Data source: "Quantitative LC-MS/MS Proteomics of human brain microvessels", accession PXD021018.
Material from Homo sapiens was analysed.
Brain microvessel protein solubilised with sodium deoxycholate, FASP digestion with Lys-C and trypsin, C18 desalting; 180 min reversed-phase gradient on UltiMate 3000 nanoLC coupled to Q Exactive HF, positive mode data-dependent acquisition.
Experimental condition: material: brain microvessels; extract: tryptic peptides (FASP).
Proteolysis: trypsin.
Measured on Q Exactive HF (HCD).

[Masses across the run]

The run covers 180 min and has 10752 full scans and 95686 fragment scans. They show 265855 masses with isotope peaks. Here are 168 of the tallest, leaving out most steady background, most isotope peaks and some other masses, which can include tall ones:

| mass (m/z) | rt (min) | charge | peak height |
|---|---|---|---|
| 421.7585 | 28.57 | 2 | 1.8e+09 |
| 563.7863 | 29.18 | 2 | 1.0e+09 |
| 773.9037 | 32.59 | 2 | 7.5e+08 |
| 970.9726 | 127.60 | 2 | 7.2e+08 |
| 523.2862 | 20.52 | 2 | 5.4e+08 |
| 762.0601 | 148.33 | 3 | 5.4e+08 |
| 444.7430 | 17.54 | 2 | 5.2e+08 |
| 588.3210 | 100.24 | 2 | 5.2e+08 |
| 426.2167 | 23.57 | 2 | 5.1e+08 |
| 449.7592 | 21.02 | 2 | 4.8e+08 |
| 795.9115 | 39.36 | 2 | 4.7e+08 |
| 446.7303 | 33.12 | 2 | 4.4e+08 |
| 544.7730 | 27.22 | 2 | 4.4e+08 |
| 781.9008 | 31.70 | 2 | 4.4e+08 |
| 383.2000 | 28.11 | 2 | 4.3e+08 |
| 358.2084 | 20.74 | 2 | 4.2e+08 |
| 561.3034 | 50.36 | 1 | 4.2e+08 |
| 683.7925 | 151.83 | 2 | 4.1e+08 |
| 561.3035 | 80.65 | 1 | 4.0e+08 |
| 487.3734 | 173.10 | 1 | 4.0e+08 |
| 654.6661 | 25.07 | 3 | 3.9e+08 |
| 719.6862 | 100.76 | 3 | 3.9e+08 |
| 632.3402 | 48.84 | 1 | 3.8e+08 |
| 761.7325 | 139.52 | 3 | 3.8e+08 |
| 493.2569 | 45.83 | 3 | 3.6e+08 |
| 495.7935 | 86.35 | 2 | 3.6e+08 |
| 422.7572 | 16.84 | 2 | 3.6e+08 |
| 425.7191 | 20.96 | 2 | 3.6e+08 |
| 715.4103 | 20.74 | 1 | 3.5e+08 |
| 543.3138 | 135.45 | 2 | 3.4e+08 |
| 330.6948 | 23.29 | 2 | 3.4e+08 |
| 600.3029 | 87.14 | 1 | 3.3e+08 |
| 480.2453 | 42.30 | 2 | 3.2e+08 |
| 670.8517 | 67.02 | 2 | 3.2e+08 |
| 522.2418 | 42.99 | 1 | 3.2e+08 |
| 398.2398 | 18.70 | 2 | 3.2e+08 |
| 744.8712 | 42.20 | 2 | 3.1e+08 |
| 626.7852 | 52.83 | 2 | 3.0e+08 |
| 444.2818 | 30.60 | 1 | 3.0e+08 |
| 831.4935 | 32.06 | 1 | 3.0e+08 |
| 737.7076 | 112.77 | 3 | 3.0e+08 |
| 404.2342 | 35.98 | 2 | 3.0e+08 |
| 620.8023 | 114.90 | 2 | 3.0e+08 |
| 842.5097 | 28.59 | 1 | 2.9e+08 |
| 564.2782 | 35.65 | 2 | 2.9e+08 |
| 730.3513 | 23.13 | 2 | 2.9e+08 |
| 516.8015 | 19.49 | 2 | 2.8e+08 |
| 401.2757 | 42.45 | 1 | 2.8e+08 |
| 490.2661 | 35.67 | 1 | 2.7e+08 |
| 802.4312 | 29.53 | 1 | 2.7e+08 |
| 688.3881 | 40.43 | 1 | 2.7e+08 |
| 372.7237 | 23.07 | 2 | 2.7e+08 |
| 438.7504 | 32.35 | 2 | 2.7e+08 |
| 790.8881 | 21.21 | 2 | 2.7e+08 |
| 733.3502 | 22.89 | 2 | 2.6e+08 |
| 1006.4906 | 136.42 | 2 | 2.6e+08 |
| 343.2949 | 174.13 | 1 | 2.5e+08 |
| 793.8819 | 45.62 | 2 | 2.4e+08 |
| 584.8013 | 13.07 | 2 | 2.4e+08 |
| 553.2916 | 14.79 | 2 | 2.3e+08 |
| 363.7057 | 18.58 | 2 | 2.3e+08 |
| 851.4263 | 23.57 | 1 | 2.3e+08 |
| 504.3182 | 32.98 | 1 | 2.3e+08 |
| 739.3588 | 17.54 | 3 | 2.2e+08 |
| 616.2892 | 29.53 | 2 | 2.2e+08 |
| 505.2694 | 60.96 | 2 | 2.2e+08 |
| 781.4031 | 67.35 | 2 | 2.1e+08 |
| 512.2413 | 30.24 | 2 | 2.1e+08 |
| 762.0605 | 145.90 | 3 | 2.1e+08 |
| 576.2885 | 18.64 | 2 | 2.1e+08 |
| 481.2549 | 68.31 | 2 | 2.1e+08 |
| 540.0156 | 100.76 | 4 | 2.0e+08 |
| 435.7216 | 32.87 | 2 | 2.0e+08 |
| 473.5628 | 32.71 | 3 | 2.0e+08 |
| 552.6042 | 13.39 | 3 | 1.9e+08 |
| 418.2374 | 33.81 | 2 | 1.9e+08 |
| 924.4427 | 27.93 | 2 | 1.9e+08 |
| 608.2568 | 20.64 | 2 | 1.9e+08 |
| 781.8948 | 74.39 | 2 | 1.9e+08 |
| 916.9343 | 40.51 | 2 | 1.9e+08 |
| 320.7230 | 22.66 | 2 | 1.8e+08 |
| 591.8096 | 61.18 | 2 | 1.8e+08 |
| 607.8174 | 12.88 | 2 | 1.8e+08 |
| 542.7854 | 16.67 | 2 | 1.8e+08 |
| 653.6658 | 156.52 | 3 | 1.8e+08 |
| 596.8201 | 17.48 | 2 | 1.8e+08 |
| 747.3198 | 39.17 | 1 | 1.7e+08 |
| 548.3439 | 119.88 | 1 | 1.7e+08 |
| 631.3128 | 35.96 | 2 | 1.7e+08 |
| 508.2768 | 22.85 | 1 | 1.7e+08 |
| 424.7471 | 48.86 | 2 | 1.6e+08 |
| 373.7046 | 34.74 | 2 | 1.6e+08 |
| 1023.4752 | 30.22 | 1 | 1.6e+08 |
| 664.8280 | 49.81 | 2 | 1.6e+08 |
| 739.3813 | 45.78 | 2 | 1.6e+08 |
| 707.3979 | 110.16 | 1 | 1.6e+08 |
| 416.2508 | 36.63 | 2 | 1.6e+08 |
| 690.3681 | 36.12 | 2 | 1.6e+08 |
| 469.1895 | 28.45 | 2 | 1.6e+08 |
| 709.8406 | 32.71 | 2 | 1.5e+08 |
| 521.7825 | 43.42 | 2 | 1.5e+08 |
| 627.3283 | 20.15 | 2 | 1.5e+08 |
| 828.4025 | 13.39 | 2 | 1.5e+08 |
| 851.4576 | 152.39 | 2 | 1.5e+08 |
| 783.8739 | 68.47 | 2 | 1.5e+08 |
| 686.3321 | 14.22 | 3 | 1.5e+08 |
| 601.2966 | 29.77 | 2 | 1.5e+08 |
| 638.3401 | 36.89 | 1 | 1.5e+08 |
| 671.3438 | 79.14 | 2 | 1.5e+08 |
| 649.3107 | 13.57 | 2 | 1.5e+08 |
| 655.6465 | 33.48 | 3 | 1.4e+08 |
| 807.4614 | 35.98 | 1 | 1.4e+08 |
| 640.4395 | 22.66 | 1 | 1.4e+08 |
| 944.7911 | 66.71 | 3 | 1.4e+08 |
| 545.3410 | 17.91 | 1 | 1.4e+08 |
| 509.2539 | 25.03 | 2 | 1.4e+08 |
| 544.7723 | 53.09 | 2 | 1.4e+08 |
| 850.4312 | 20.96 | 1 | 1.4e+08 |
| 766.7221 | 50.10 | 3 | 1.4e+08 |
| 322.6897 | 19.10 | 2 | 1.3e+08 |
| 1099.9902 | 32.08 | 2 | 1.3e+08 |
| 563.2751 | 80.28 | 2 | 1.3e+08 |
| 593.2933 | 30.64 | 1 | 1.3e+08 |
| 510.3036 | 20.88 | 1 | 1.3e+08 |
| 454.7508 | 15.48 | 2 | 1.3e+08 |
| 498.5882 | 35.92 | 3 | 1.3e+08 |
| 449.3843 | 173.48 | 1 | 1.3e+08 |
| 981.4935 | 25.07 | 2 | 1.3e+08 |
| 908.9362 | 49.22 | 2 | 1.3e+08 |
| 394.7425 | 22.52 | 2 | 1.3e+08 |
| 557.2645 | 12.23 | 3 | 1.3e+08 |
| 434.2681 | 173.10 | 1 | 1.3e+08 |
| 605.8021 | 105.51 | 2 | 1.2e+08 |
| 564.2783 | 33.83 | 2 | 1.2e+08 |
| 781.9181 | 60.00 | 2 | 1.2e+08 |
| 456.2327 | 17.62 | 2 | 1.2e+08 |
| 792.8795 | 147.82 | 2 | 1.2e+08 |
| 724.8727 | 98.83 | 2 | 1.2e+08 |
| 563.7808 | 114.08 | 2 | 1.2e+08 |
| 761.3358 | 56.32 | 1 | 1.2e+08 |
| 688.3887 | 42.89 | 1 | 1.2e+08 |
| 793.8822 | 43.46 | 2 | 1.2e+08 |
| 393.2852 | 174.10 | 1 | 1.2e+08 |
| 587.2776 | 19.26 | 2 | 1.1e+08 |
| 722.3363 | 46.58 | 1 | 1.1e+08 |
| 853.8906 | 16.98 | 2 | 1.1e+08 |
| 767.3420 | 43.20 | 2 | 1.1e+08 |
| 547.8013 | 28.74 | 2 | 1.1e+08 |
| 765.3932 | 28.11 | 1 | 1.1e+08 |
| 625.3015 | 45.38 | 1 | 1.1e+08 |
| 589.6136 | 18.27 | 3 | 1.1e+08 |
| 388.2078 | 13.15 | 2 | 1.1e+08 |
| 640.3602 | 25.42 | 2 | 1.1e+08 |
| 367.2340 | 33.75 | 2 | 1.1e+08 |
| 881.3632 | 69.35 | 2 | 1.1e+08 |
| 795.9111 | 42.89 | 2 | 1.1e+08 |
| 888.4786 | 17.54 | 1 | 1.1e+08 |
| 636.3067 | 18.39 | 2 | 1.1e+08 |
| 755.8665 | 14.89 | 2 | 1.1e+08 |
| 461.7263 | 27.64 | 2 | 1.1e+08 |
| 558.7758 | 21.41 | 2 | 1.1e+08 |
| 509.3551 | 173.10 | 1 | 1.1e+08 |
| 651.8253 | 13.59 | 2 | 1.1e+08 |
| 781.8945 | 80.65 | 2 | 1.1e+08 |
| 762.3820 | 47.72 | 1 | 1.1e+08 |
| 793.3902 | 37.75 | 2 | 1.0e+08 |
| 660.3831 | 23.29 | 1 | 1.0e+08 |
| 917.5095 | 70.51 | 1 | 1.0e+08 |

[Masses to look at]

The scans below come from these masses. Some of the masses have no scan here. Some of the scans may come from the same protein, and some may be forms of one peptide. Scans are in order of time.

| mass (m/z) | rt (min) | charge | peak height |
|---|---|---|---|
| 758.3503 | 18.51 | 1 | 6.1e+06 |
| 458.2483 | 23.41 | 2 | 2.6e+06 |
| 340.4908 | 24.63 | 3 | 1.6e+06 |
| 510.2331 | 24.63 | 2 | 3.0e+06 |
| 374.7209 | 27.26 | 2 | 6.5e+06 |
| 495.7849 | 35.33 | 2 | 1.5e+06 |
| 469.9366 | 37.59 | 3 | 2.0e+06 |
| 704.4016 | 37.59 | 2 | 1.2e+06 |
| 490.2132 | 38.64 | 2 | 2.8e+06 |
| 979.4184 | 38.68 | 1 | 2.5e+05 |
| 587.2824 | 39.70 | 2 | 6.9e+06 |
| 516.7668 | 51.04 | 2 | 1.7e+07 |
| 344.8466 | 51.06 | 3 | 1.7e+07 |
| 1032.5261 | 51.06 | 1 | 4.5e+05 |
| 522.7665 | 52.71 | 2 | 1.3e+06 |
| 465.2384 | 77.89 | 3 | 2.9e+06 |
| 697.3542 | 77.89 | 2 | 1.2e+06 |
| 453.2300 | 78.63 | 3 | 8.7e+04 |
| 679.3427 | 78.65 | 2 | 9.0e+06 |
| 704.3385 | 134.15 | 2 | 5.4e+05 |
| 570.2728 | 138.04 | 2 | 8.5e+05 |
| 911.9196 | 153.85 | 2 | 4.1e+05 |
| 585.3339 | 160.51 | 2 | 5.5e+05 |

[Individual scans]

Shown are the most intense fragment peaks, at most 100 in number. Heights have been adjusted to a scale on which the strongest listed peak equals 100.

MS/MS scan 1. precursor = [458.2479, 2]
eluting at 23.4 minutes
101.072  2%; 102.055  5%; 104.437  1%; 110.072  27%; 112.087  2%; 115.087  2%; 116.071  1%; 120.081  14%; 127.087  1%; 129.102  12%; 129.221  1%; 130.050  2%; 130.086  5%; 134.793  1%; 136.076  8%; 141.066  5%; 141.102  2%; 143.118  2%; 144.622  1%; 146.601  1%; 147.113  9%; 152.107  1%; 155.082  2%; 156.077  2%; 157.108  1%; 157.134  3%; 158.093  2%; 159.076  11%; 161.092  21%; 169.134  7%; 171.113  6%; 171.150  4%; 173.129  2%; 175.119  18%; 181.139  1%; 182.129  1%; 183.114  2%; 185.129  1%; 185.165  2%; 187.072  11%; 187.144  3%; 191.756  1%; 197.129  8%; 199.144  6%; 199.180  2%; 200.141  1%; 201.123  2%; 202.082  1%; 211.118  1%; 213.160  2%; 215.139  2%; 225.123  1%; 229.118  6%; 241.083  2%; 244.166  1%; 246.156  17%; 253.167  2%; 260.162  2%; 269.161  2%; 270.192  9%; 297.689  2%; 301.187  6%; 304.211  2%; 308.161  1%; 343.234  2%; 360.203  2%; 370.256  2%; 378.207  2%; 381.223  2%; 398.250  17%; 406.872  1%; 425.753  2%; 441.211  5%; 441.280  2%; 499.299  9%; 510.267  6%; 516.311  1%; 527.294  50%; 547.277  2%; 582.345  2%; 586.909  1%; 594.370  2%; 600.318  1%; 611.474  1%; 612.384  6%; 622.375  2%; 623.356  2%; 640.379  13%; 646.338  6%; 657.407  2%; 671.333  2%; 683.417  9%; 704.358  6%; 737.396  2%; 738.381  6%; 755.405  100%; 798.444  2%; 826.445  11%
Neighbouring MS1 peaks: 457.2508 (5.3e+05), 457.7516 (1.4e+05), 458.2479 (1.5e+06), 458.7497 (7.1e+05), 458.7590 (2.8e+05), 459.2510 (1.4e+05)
Annotated peaks: 161.092 [y2 +AA], 270.192 [b2 +RL], 398.250 [b3 +Q], 527.294 [b4 +E], 640.379 [b5 +L], 755.405 [b6 +D], 378.207 [b6(2+)], 826.445 [b7 +A], 253.167 [b2-NH3], 381.223 [b3-NH3], 510.267 [b4-NH3], 623.356 [b5-NH3], 737.396 [b6-H2O], 738.381 [b6-NH3], 370.256 [a3], 499.299 [a4], 612.384 [a5], 798.444 [a7], 159.076 [internal-DA-CO], 187.072 [internal-DA], 201.123 [internal-LD-CO], 229.118 [internal-LD], 101.072 [immonium Q], 102.055 [immonium E], 112.087 [immonium R-NH3]
ID: RLQELDAA (0.99)
Source protein: Clathrin light chain B (CLTB, P09497)

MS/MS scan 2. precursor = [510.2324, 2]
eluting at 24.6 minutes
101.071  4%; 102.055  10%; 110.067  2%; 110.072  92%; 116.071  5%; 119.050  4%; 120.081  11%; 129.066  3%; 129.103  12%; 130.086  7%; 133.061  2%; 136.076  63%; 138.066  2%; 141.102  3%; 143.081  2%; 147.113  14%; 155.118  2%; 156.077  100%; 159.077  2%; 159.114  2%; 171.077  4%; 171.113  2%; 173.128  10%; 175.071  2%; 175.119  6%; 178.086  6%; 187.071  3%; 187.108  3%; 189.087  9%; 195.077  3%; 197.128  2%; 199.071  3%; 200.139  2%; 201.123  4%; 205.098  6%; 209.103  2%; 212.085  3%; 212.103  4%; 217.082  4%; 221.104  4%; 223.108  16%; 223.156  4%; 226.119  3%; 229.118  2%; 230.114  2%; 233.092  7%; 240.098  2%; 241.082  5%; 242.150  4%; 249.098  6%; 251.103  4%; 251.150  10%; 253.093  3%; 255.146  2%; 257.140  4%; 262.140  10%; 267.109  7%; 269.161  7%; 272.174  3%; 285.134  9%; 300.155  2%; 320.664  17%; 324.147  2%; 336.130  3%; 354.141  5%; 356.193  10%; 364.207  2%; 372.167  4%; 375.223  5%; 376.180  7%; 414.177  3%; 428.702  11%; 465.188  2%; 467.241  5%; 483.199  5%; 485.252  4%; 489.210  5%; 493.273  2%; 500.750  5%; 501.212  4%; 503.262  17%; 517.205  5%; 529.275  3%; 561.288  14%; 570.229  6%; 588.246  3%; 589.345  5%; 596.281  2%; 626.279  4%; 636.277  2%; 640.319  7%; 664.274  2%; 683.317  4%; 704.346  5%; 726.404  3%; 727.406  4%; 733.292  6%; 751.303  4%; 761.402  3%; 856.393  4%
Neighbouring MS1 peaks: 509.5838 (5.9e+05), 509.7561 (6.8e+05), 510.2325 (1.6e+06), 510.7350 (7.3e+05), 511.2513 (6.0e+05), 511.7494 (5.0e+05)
Annotated peaks: 156.077 [y1 +H], 269.161 [y2 +I], 356.193 [y3 +S], 503.262 [y4 +F], 640.319 [y5 +H], 320.664 [y5(2+)], 856.393 [y7 +SE], 428.702 [y7(2+)], 251.103 [b2 +YS], 517.205 [b4 +EH], 664.274 [b5 +F], 751.303 [b6 +S], 138.066 [y1-H2O], 251.150 [y2-H2O], 485.252 [y4-H2O], 376.180 [y6-H2O(2+)], 233.092 [b2-H2O], 733.292 [b6-H2O], 223.108 [a2], 489.210 [a4], 636.277 [a5], 173.128 [internal-SI-CO], 189.087 [internal-SE-CO], 199.071 [internal-SE-H2O], 201.123 [internal-SI], 217.082 [internal-SE], 249.098 [internal-EH-H2O], 257.140 [internal-HF-CO], 267.109 [internal-EH], 285.134 [internal-HF], 336.130 [internal-SEH-H2O], 354.141 [internal-SEH], 372.167 [internal-HFS], 414.177 [internal-EHF], 501.212 [internal-SEHF], 102.055 [immonium E], 110.072 [immonium H], 120.081 [immonium F], 136.076 [immonium Y]
ID: YSEHFSIH (0.99)
Source protein: Myelin-associated oligodendrocyte basic protein (MOBP, Q13875)

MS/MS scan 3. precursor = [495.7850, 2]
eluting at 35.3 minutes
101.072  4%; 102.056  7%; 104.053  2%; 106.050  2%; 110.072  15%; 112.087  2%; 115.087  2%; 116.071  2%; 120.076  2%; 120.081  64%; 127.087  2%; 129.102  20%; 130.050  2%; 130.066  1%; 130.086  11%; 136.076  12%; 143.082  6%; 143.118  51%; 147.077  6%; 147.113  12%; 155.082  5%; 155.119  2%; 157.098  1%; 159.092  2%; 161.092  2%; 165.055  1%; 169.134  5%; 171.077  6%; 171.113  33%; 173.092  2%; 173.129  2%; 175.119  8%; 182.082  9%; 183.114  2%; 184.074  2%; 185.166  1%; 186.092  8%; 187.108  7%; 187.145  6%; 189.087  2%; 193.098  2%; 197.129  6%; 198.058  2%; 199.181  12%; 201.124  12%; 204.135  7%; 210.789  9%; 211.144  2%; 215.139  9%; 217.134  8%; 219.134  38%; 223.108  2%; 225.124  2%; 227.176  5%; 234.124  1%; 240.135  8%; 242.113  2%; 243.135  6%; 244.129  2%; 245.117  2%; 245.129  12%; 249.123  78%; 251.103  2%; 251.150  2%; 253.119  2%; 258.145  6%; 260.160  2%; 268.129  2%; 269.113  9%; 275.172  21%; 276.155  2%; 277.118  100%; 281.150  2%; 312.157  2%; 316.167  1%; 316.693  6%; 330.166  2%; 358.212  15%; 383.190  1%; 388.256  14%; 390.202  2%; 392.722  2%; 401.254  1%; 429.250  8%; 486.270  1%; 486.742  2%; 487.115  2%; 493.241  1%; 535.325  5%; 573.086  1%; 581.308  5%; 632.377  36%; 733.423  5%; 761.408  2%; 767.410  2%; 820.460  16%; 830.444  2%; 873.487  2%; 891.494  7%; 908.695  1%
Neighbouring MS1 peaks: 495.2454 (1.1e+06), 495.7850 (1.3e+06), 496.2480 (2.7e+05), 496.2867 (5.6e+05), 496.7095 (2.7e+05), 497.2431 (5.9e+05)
Annotated peaks: 147.113 [y1 +K], 204.135 [y2 +G], 275.172 [y3 +A], 388.256 [y4 +L], 535.325 [y5 +F], 632.377 [y6 +P], 316.693 [y6(2+)], 733.423 [y7 +T], 820.460 [y8 +S], 891.494 [y9 +A], 171.113 [b2 +VA], 258.145 [b3 +S], 129.102 [y1-H2O], 130.086 [y1-NH3], 187.108 [y2-NH3], 358.212 [y7-H2O(2+)], 873.487 [y9-H2O], 240.135 [b3-H2O], 143.118 [a2], 429.250 [internal-PFLA], 486.270 [internal-PFLAG], 120.081 [immonium F]
ID: VASTPFLAGK (0.99)
Source protein: ABC-type organic anion transporter ABCA8 (ABCA8, O94911)

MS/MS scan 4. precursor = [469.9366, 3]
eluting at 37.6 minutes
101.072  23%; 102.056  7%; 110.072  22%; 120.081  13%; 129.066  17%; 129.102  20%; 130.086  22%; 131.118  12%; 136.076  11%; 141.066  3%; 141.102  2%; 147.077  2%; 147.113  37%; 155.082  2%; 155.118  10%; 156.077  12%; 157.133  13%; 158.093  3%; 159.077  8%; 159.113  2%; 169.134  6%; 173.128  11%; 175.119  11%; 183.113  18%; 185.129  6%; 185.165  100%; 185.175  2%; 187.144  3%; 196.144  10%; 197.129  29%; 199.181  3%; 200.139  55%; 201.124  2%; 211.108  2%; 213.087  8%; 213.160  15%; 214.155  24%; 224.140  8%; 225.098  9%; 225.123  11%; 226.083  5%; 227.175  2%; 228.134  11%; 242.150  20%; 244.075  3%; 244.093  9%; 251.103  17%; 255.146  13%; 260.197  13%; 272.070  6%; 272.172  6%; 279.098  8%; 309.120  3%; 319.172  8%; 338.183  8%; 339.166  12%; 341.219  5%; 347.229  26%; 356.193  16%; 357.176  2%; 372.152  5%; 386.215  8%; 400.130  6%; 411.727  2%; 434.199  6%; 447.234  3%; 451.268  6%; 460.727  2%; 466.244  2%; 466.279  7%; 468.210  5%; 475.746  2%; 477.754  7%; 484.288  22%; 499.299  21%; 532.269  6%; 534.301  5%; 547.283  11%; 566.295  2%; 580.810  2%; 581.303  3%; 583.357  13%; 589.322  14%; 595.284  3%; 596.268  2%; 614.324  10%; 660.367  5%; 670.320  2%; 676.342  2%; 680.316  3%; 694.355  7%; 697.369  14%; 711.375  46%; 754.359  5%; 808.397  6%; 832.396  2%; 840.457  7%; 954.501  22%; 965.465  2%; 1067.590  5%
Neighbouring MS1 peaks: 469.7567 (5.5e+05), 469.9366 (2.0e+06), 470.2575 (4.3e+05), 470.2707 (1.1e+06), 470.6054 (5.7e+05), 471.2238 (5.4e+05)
Annotated peaks: 147.113 [y1 +K], 260.197 [y2 +L], 347.229 [y3 +S], 484.288 [y4 +H], 583.357 [y5 +V], 840.457 [y7 +EQ], 954.501 [y8 +N], 477.754 [y8(2+)], 1067.590 [y9 +L], 534.301 [y9(2+)], 213.160 [b2 +VI], 341.219 [b3 +Q], 129.102 [y1-H2O], 130.086 [y1-NH3], 466.279 [y4-H2O], 411.727 [y7-H2O(2+)], 589.322 [y10-H2O(2+)], 566.295 [b10-NH3(2+)], 185.165 [a2], 338.183 [internal-HSL], 339.166 [internal-LNE-H2O], 356.193 [internal-QLN], 357.176 [internal-LNE], 372.152 [internal-NEQ], 101.072 [immonium Q], 102.056 [immonium E], 110.072 [immonium H]
ID: VIQLNEQVHSLK (0.99)
Source protein: Microtubule-associated protein RP/EB family member 2 (MAPRE2, Q15555)

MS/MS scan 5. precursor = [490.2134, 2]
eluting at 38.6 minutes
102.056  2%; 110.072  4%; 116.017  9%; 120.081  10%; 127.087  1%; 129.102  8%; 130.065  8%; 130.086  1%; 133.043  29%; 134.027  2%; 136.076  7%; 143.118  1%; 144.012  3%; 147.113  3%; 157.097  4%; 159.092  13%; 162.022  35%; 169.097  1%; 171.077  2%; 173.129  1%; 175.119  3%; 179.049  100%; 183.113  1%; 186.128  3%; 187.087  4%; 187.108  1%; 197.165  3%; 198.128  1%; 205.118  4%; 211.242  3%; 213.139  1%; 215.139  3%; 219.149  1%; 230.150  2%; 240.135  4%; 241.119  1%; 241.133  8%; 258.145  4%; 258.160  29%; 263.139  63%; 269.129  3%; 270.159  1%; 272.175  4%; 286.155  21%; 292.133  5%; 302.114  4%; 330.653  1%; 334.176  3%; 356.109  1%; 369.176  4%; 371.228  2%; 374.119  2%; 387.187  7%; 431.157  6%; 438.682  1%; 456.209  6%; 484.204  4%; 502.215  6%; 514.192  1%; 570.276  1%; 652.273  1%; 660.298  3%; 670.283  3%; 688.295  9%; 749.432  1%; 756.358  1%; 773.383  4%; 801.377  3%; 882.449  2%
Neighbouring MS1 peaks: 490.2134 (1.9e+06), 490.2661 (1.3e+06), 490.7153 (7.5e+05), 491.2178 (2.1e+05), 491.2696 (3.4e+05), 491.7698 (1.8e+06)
Annotated peaks: 179.049 [y1 +C[Carbamidomethyl]], 292.133 [y2 +I], 258.145 [b2 +KE], 387.187 [b3 +E], 502.215 [b4 +D], 688.295 [b5 +W], 801.377 [b6 +I], 240.135 [b2-H2O], 241.119 [b2-NH3], 369.176 [b3-H2O], 484.204 [b4-H2O], 670.283 [b5-H2O], 230.150 [a2], 660.298 [a5], 773.383 [a6], 356.109 [internal-EED-H2O], 374.119 [internal-EED], 431.157 [internal-EDW], 102.056 [immonium E], 133.043 [immonium C(cam)], 159.092 [immonium W]
ID: KEEDWIC[Carbamidomethyl] (0.98)
Source protein: Myelin-associated oligodendrocyte basic protein (MOBP, Q13875)

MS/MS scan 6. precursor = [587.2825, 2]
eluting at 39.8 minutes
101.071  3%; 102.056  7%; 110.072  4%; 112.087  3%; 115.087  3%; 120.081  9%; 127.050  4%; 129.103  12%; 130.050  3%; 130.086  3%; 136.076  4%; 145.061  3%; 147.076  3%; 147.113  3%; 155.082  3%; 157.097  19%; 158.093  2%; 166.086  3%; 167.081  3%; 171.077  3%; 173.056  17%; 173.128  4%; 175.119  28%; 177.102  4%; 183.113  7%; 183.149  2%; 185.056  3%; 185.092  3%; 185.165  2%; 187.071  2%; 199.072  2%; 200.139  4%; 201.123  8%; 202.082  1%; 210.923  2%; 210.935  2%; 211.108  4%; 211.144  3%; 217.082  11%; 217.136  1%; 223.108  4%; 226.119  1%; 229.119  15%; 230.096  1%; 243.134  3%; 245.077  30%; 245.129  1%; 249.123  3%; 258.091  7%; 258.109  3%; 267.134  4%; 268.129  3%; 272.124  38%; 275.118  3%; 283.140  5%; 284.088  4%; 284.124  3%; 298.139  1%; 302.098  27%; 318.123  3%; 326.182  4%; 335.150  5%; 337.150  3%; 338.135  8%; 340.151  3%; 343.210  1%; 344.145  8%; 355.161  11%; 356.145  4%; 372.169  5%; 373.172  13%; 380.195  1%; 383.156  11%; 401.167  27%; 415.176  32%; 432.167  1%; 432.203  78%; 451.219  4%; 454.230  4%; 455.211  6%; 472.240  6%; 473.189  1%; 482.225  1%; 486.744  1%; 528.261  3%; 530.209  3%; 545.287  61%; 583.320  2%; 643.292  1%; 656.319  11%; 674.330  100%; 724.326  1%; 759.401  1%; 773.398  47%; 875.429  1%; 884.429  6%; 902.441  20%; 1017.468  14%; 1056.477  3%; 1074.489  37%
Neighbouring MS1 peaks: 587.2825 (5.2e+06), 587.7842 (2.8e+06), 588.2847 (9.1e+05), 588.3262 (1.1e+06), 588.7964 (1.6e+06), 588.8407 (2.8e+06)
Annotated peaks: 175.119 [y1 +R], 335.150 [y2 +C[Carbamidomethyl]], 432.203 [y3 +P], 545.287 [y4 +L], 674.330 [y5 +E], 773.398 [y6 +V], 902.441 [y7 +E], 1017.468 [y8 +D], 1074.489 [y9 +G], 157.097 [b2 +VG], 272.124 [b3 +D], 401.167 [b4 +E], 158.093 [y1-NH3], 318.123 [y2-NH3], 415.176 [y3-NH3], 528.261 [y4-NH3], 656.319 [y5-H2O], 884.429 [y7-H2O], 1056.477 [y9-H2O], 383.156 [b4-H2O], 482.225 [b5-H2O], 129.103 [a2], 373.172 [a4], 145.061 [internal-GD-CO], 173.056 [internal-GD], 183.149 [internal-LP-CO], 201.123 [internal-EV-CO], 211.108 [internal-EV-H2O], 211.144 [internal-LP], 217.082 [internal-DE-CO], 229.119 [internal-EV], 230.096 [internal-PC[Carbamidomethyl]-CO], 243.134 [internal-EL], 245.077 [internal-DE], 258.091 [internal-PC[Carbamidomethyl]], 284.088 [internal-GDE-H2O], 302.098 [internal-GDE], 344.145 [internal-DEV], 473.189 [internal-DEVE], 102.056 [immonium E], 112.087 [immonium R-NH3]
ID: VGDEVELPC[Carbamidomethyl]R (0.99)
Source protein: Myelin-oligodendrocyte glycoprotein (MOG, Q16653)

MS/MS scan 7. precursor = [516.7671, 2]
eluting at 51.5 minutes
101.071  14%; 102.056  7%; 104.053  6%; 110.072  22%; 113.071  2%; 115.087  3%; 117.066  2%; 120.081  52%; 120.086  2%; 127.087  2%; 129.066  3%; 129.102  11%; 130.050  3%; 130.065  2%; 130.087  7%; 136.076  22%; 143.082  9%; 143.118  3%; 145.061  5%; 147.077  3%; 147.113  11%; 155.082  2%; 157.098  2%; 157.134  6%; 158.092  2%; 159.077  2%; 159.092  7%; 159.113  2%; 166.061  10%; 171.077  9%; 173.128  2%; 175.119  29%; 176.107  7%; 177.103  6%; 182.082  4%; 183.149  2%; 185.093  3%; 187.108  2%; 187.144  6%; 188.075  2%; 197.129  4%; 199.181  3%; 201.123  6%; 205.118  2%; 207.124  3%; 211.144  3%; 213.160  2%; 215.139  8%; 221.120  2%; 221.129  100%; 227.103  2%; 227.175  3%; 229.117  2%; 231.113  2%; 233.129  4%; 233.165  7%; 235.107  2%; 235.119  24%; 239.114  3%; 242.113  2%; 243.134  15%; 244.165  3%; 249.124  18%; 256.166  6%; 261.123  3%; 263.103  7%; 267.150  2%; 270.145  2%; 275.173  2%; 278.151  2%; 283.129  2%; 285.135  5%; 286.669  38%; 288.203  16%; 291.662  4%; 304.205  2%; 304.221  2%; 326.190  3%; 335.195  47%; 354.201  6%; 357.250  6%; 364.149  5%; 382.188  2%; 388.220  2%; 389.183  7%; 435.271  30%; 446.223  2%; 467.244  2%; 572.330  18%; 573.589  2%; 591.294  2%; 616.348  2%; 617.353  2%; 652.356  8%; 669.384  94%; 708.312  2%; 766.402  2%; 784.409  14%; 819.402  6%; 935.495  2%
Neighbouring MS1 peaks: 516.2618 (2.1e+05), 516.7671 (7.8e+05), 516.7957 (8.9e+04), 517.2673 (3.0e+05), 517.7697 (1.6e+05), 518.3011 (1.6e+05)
Annotated peaks: 175.119 [y1 +R], 288.203 [y2 +L], 435.271 [y3 +F], 572.330 [y4 +H], 286.669 [y4(2+)], 669.384 [y5 +P], 335.195 [y5(2+)], 784.409 [y6 +D], 249.124 [b2 +TF], 364.149 [b3 +D], 158.092 [y1-NH3], 652.356 [y5-NH3], 766.402 [y6-H2O], 231.113 [b2-H2O], 221.129 [a2], 207.124 [internal-PH-CO], 235.107 [internal-FD-CO], 235.119 [internal-PH], 263.103 [internal-FD], 285.135 [internal-HF], 382.188 [internal-PHF], 110.072 [immonium H], 120.081 [immonium F]
ID: TFDPHFLR (0.99)
Source protein: Myelin-oligodendrocyte glycoprotein (MOG, Q16653)

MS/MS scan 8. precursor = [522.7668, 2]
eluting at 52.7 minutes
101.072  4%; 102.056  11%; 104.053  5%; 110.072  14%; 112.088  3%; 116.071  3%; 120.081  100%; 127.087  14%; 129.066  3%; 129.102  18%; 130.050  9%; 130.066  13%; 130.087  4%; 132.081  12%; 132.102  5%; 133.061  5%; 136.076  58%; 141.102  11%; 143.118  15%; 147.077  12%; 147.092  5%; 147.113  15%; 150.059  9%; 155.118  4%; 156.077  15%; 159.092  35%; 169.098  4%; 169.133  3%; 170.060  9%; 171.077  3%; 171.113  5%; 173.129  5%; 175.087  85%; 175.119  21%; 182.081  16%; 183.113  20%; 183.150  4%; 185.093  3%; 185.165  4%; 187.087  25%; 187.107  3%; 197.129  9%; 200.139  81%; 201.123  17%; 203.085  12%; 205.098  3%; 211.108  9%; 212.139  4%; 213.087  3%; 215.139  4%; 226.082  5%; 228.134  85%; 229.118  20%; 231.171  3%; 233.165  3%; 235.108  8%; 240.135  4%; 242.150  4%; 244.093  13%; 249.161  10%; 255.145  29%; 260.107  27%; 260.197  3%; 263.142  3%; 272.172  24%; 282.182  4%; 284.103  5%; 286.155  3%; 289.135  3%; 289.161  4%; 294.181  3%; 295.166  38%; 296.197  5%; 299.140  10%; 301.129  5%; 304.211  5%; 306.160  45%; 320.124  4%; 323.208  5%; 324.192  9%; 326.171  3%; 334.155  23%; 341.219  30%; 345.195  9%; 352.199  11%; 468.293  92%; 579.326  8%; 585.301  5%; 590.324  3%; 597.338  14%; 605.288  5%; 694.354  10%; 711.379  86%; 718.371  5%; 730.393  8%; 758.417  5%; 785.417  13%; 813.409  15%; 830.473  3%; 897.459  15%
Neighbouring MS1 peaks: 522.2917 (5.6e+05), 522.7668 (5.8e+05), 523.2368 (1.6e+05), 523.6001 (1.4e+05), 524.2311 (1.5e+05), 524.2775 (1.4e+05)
Annotated peaks: 175.119 [y1 +R], 272.172 [y2 +P], 468.293 [y4 +PV], 597.338 [y5 +E], 711.379 [y6 +N], 897.459 [y7 +W], 334.155 [b2 +FW], 255.145 [y2-NH3], 579.326 [y5-H2O], 694.354 [y6-NH3], 306.160 [a2], 294.181 [internal-PVP], 326.171 [internal-EPV], 102.056 [immonium E], 112.088 [immonium R-NH3], 120.081 [immonium F], 159.092 [immonium W]
ID: FWNEPVPR (0.99)
Source protein: Protein NipSnap homolog 2 (NIPSNAP2, O75323)

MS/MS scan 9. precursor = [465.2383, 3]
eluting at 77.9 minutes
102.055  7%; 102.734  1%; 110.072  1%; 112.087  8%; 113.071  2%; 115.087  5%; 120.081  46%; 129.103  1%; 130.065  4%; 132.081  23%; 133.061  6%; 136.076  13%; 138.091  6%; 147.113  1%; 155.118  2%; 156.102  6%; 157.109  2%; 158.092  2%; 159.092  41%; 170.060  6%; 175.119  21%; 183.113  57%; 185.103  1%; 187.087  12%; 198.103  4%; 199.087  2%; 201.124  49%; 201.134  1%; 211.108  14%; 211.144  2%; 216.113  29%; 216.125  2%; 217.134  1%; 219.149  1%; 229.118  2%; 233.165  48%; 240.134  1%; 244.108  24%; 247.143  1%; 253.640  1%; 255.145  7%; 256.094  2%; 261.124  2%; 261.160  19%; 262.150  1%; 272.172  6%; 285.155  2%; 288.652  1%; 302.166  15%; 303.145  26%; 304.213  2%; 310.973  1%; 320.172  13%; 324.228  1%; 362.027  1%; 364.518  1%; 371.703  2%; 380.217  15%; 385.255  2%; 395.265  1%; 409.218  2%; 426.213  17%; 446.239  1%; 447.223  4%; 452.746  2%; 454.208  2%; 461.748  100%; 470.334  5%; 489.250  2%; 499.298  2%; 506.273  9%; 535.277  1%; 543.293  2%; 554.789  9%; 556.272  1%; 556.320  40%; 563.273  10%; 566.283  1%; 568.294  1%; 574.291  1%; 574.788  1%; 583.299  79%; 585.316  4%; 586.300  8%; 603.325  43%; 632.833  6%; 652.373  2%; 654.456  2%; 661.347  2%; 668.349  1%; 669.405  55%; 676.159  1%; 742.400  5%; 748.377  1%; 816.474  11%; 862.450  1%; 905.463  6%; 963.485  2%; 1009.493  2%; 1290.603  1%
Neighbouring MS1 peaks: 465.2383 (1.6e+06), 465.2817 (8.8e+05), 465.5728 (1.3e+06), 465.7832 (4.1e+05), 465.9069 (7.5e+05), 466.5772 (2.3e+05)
Annotated peaks: 175.119 [y1 +R], 262.150 [y2 +S], 409.218 [y3 +F], 506.273 [y4 +P], 253.640 [y4(2+)], 603.325 [y5 +P], 302.166 [y5(2+)], 380.217 [y6(2+) +R], 461.748 [y7(2+) +Y], 554.789 [y8(2+) +W], 583.299 [y9(2+) +G], 632.833 [y10(2+) +V], 229.118 [b2 +EV], 157.109 [y1-H2O], 158.092 [y1-NH3], 489.250 [y4-NH3], 585.316 [y5-H2O], 586.300 [y5-NH3], 742.400 [y6-NH3], 371.703 [y6-NH3(2+)], 905.463 [y7-NH3], 452.746 [y7-H2O(2+)], 574.291 [y9-H2O(2+)], 574.788 [y9-NH3(2+)], 211.108 [b2-H2O], 454.208 [b4-H2O], 102.055 [a1], 201.124 [a2], 216.113 [internal-GW-CO], 244.108 [internal-GW], 320.172 [internal-YR], 563.273 [internal-GWYR], 112.087 [immonium R-NH3], 120.081 [immonium F], 136.076 [immonium Y], 159.092 [immonium W]
ID: EVGWYRPPFSR (0.99)
Source protein: Myelin-oligodendrocyte glycoprotein (MOG, Q16653)

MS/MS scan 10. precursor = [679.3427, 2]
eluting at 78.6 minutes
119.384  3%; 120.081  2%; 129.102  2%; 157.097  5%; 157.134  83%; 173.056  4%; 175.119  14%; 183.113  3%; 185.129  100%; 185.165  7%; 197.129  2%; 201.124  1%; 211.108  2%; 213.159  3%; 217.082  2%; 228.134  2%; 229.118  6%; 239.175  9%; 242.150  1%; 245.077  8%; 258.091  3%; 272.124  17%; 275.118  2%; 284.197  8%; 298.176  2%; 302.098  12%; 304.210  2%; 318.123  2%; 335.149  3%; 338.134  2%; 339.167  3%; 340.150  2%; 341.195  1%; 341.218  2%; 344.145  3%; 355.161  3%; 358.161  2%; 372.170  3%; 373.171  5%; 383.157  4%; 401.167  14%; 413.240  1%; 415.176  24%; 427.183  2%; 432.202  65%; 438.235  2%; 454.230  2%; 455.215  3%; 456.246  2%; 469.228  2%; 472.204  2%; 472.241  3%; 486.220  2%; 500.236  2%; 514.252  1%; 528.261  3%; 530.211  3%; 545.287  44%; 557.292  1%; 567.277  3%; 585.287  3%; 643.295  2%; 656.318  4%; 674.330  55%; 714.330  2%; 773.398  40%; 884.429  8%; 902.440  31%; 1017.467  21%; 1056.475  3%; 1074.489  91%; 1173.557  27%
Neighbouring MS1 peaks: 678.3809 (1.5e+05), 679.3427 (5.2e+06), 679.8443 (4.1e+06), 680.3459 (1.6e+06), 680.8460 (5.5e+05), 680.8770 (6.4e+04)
Against scan 6, the neutral mass is about 184.12 Da heavier. The peaks in common include scan 6's y2, y3, y4, y5, y6, y7, y8 and y9. Moved by the same mass: that scan's b2 to 341.218 (b4 here), b3 to 456.246 (b5 here), b4 to 585.287 (b6 here).
Annotated peaks: 175.119 [y1 +R], 335.149 [y2 +C[Carbamidomethyl]], 432.202 [y3 +P], 545.287 [y4 +L], 674.330 [y5 +E], 773.398 [y6 +V], 902.440 [y7 +E], 1017.467 [y8 +D], 1074.489 [y9 +G], 1173.557 [y10 +V], 185.129 [b2 +AL], 284.197 [b3 +V], 341.218 [b4 +G], 456.246 [b5 +D], 585.287 [b6 +E], 318.123 [y2-NH3], 415.176 [y3-NH3], 528.261 [y4-NH3], 656.318 [y5-H2O], 884.429 [y7-H2O], 500.236 [y8-H2O(2+)], 1056.475 [y9-H2O], 438.235 [b5-H2O], 567.277 [b6-H2O], 157.134 [a2], 557.292 [a6], 129.102 [internal-VG-CO], 157.097 [internal-VG], 173.056 [internal-GD], 185.165 [internal-LV-CO], 201.124 [internal-EV-CO], 211.108 [internal-EV-H2O], 213.159 [internal-LV], 217.082 [internal-DE-CO], 229.118 [internal-EV], 245.077 [internal-DE], 258.091 [internal-PC[Carbamidomethyl]], 272.124 [internal-VGD], 302.098 [internal-GDE], 340.150 [internal-EVE-H2O], 344.145 [internal-DEV], 358.161 [internal-EVE], 401.167 [internal-VGDE]
ID: ALVGDEVELPC[Carbamidomethyl]R (0.99)
Source protein: Myelin-oligodendrocyte glycoprotein (MOG, Q16653)

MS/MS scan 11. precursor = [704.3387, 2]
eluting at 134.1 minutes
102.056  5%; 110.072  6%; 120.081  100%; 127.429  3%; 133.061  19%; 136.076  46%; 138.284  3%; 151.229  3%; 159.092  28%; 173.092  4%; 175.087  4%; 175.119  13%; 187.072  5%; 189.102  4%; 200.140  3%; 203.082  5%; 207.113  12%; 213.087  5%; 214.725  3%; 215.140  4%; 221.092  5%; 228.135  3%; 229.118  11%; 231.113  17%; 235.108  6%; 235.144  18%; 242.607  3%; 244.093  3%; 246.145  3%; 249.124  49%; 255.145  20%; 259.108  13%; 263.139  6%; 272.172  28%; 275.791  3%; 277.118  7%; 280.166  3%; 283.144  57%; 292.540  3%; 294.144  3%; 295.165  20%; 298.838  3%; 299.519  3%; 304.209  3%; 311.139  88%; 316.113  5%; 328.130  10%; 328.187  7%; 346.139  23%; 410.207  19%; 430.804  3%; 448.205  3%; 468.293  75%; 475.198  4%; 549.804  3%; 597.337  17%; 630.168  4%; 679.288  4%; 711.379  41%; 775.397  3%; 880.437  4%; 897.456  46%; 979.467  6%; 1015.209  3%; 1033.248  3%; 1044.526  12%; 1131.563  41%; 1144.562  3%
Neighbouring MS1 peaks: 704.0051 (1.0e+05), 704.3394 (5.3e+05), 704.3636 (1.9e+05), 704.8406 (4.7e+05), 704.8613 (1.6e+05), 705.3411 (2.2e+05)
Against scan 8, the neutral mass is about 363.14 Da heavier. Shared peaks include that scan's y1, y2, y4, y5, y6 and y7.
Annotated peaks: 175.119 [y1 +R], 272.172 [y2 +P], 468.293 [y4 +PV], 597.337 [y5 +E], 711.379 [y6 +N], 897.456 [y7 +W], 1044.526 [y8 +F], 1131.563 [y9 +S], 277.118 [b2 +EF], 255.145 [y2-NH3], 880.437 [y7-NH3], 259.108 [b2-H2O], 346.139 [b3-H2O], 679.288 [b5-H2O], 102.056 [a1], 249.124 [a2], 207.113 [internal-FS-CO], 235.108 [internal-FS], 244.093 [internal-NE], 120.081 [immonium F], 159.092 [immonium W]
ID: EFSFWNEPVPR (0.99)
Source protein: Protein NipSnap homolog 2 (NIPSNAP2, O75323)

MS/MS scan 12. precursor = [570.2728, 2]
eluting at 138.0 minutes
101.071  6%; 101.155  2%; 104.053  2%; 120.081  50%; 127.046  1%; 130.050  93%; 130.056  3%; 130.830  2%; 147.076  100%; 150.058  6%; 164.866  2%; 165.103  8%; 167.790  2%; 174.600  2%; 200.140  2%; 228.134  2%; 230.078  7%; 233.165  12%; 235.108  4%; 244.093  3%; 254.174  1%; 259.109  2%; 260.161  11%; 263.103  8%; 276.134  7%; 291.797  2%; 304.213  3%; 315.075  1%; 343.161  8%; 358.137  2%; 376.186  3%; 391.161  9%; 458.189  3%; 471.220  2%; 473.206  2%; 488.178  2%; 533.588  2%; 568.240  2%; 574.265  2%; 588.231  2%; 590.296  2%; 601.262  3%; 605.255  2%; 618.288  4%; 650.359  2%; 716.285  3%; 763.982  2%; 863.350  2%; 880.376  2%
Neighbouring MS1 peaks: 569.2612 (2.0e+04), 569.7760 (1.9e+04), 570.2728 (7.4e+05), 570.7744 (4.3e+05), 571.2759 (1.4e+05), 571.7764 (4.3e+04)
Annotated peaks: 147.076 [y1 +Q], 260.161 [y2 +I], 276.134 [b2 +FQ], 391.161 [b3 +D], 618.288 [b5 +NL], 880.376 [b7 +DF], 130.050 [y1-NH3], 259.109 [b2-NH3], 488.178 [b4-NH3], 601.262 [b5-NH3], 716.285 [b6-NH3], 863.350 [b7-NH3], 590.296 [a5], 200.140 [internal-NL-CO], 228.134 [internal-NL], 230.078 [internal-DN], 235.108 [internal-DF-CO], 244.093 [internal-QD], 263.103 [internal-DF], 343.161 [internal-DNL], 358.137 [internal-QDN], 376.186 [internal-LDF], 458.189 [internal-DNLD], 471.220 [internal-QDNL], 101.071 [immonium Q], 120.081 [immonium F]
ID: FQDNLDFIQ (0.98)
Source protein: Microtubule-associated protein RP/EB family member 2 (MAPRE2, Q15555)

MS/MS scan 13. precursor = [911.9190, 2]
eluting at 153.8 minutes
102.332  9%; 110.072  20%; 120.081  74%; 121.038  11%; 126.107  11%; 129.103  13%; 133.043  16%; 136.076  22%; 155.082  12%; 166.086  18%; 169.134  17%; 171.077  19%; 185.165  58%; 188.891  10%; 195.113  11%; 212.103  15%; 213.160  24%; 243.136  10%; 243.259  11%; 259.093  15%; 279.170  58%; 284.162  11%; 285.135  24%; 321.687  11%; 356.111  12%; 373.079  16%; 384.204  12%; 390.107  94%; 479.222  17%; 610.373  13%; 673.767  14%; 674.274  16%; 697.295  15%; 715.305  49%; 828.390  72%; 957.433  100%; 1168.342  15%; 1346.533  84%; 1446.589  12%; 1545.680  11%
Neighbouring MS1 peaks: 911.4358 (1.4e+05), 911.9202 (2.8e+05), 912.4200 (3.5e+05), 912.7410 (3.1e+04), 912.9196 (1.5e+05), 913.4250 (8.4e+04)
Annotated peaks: 166.086 [y1 +F], 279.170 [y2 +L], 285.135 [b2 +HF], 384.204 [b3 +V], 715.305 [b6 +DSE], 828.390 [b7 +L], 957.433 [b8 +E], 479.222 [b8(2+)], 1346.533 [b11 +C[Carbamidomethyl]ND], 673.767 [b11(2+)], 697.295 [b6-H2O], 185.165 [internal-VL-CO], 213.160 [internal-VL], 243.136 [internal-EL], 390.107 [internal-C[Carbamidomethyl]ND], 110.072 [immonium H], 120.081 [immonium F], 133.043 [immonium C(cam)], 674.274 [b11(2+)+i]
ID: HFVDSELEC[Carbamidomethyl]NDVVLF (0.99)
Source protein: Dynamin-like GTPase OPA1, mitochondrial (OPA1, O60313)

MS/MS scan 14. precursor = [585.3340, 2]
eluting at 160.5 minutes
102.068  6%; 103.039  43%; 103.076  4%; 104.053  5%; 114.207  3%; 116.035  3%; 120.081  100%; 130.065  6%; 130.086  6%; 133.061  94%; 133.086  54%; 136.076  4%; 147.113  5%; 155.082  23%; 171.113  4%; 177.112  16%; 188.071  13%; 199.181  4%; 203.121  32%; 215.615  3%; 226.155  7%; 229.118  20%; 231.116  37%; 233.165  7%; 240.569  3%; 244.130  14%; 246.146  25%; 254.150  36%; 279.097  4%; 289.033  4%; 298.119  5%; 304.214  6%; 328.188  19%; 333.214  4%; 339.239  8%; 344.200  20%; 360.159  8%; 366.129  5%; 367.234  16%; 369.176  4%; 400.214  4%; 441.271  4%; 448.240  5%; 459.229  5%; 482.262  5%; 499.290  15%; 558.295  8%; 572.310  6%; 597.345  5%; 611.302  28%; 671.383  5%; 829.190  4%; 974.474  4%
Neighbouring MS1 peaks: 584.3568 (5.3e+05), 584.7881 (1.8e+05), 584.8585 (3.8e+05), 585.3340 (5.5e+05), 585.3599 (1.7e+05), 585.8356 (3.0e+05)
Annotated peaks: 133.061 [y1 +N], 246.146 [y2 +I], 499.290 [y5 +PGV], 231.116 [b2 +MV], 344.200 [b3 +L], 558.295 [b5 +VD], 671.383 [b6 +L], 116.035 [y1-NH3], 229.118 [y2-NH3], 328.188 [y3-NH3], 482.262 [y5-NH3], 203.121 [a2], 254.150 [internal-PGV], 367.234 [internal-LPGV], 441.271 [internal-LVDL], 104.053 [immonium M]
ID: MVLVDLPGVIN (0.99)
Source protein: Dynamin-like GTPase OPA1, mitochondrial (OPA1, O60313)

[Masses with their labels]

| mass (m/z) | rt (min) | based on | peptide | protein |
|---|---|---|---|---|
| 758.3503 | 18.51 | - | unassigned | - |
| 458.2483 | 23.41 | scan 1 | RLQELDAA | CLTB |
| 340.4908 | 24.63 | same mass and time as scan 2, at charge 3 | YSEHFSIH | MOBP |
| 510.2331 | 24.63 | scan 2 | YSEHFSIH | MOBP |
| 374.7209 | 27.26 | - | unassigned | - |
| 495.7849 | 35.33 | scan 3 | VASTPFLAGK | ABCA8 |
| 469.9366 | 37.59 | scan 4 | VIQLNEQVHSLK | MAPRE2 |
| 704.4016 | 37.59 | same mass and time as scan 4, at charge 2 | VIQLNEQVHSLK | MAPRE2 |
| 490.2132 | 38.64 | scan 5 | KEEDWIC[Carbamidomethyl] | MOBP |
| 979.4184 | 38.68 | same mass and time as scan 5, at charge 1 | KEEDWIC[Carbamidomethyl] | MOBP |
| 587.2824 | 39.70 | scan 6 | VGDEVELPC[Carbamidomethyl]R | MOG |
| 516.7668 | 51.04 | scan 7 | TFDPHFLR | MOG |
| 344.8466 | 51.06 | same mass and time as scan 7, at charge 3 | TFDPHFLR | MOG |
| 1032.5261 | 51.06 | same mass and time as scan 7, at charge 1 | TFDPHFLR | MOG |
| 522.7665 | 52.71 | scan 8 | FWNEPVPR | NIPSNAP2 |
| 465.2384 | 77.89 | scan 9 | EVGWYRPPFSR | MOG |
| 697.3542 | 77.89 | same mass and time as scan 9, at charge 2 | EVGWYRPPFSR | MOG |
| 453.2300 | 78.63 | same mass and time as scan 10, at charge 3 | ALVGDEVELPC[Carbamidomethyl]R | MOG |
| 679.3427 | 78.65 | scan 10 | ALVGDEVELPC[Carbamidomethyl]R | MOG |
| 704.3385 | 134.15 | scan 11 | EFSFWNEPVPR | NIPSNAP2 |
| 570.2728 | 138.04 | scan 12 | FQDNLDFIQ | MAPRE2 |
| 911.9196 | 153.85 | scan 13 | HFVDSELEC[Carbamidomethyl]NDVVLF | OPA1 |
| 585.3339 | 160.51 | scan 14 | MVLVDLPGVIN | OPA1 |

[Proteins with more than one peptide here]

- Scans 2 and 5: 2 peptides of Myelin-associated oligodendrocyte basic protein (MOBP, Q13875). These scans cover residues 18-25 and 56-62 of its 183 residues.
- Scans 4 and 12: 2 peptides of Microtubule-associated protein RP/EB family member 2 (MAPRE2, Q15555). These scans cover residues 144-152 and 244-255 of its 327 residues.
- Scans 6, 7, 9 and 10: 4 peptides of Myelin-oligodendrocyte glycoprotein (MOG, Q16653). These scans cover residues 43-54, 65-75 and 196-203 of its 247 residues.
- Scans 8 and 11: 2 peptides of Protein NipSnap homolog 2 (NIPSNAP2, O75323). These scans cover residues 171-181 of its 286 residues.
- Scans 13 and 14: 2 peptides of Dynamin-like GTPase OPA1, mitochondrial (OPA1, O60313). These scans cover residues 394-404 and 866-880 of its 960 residues.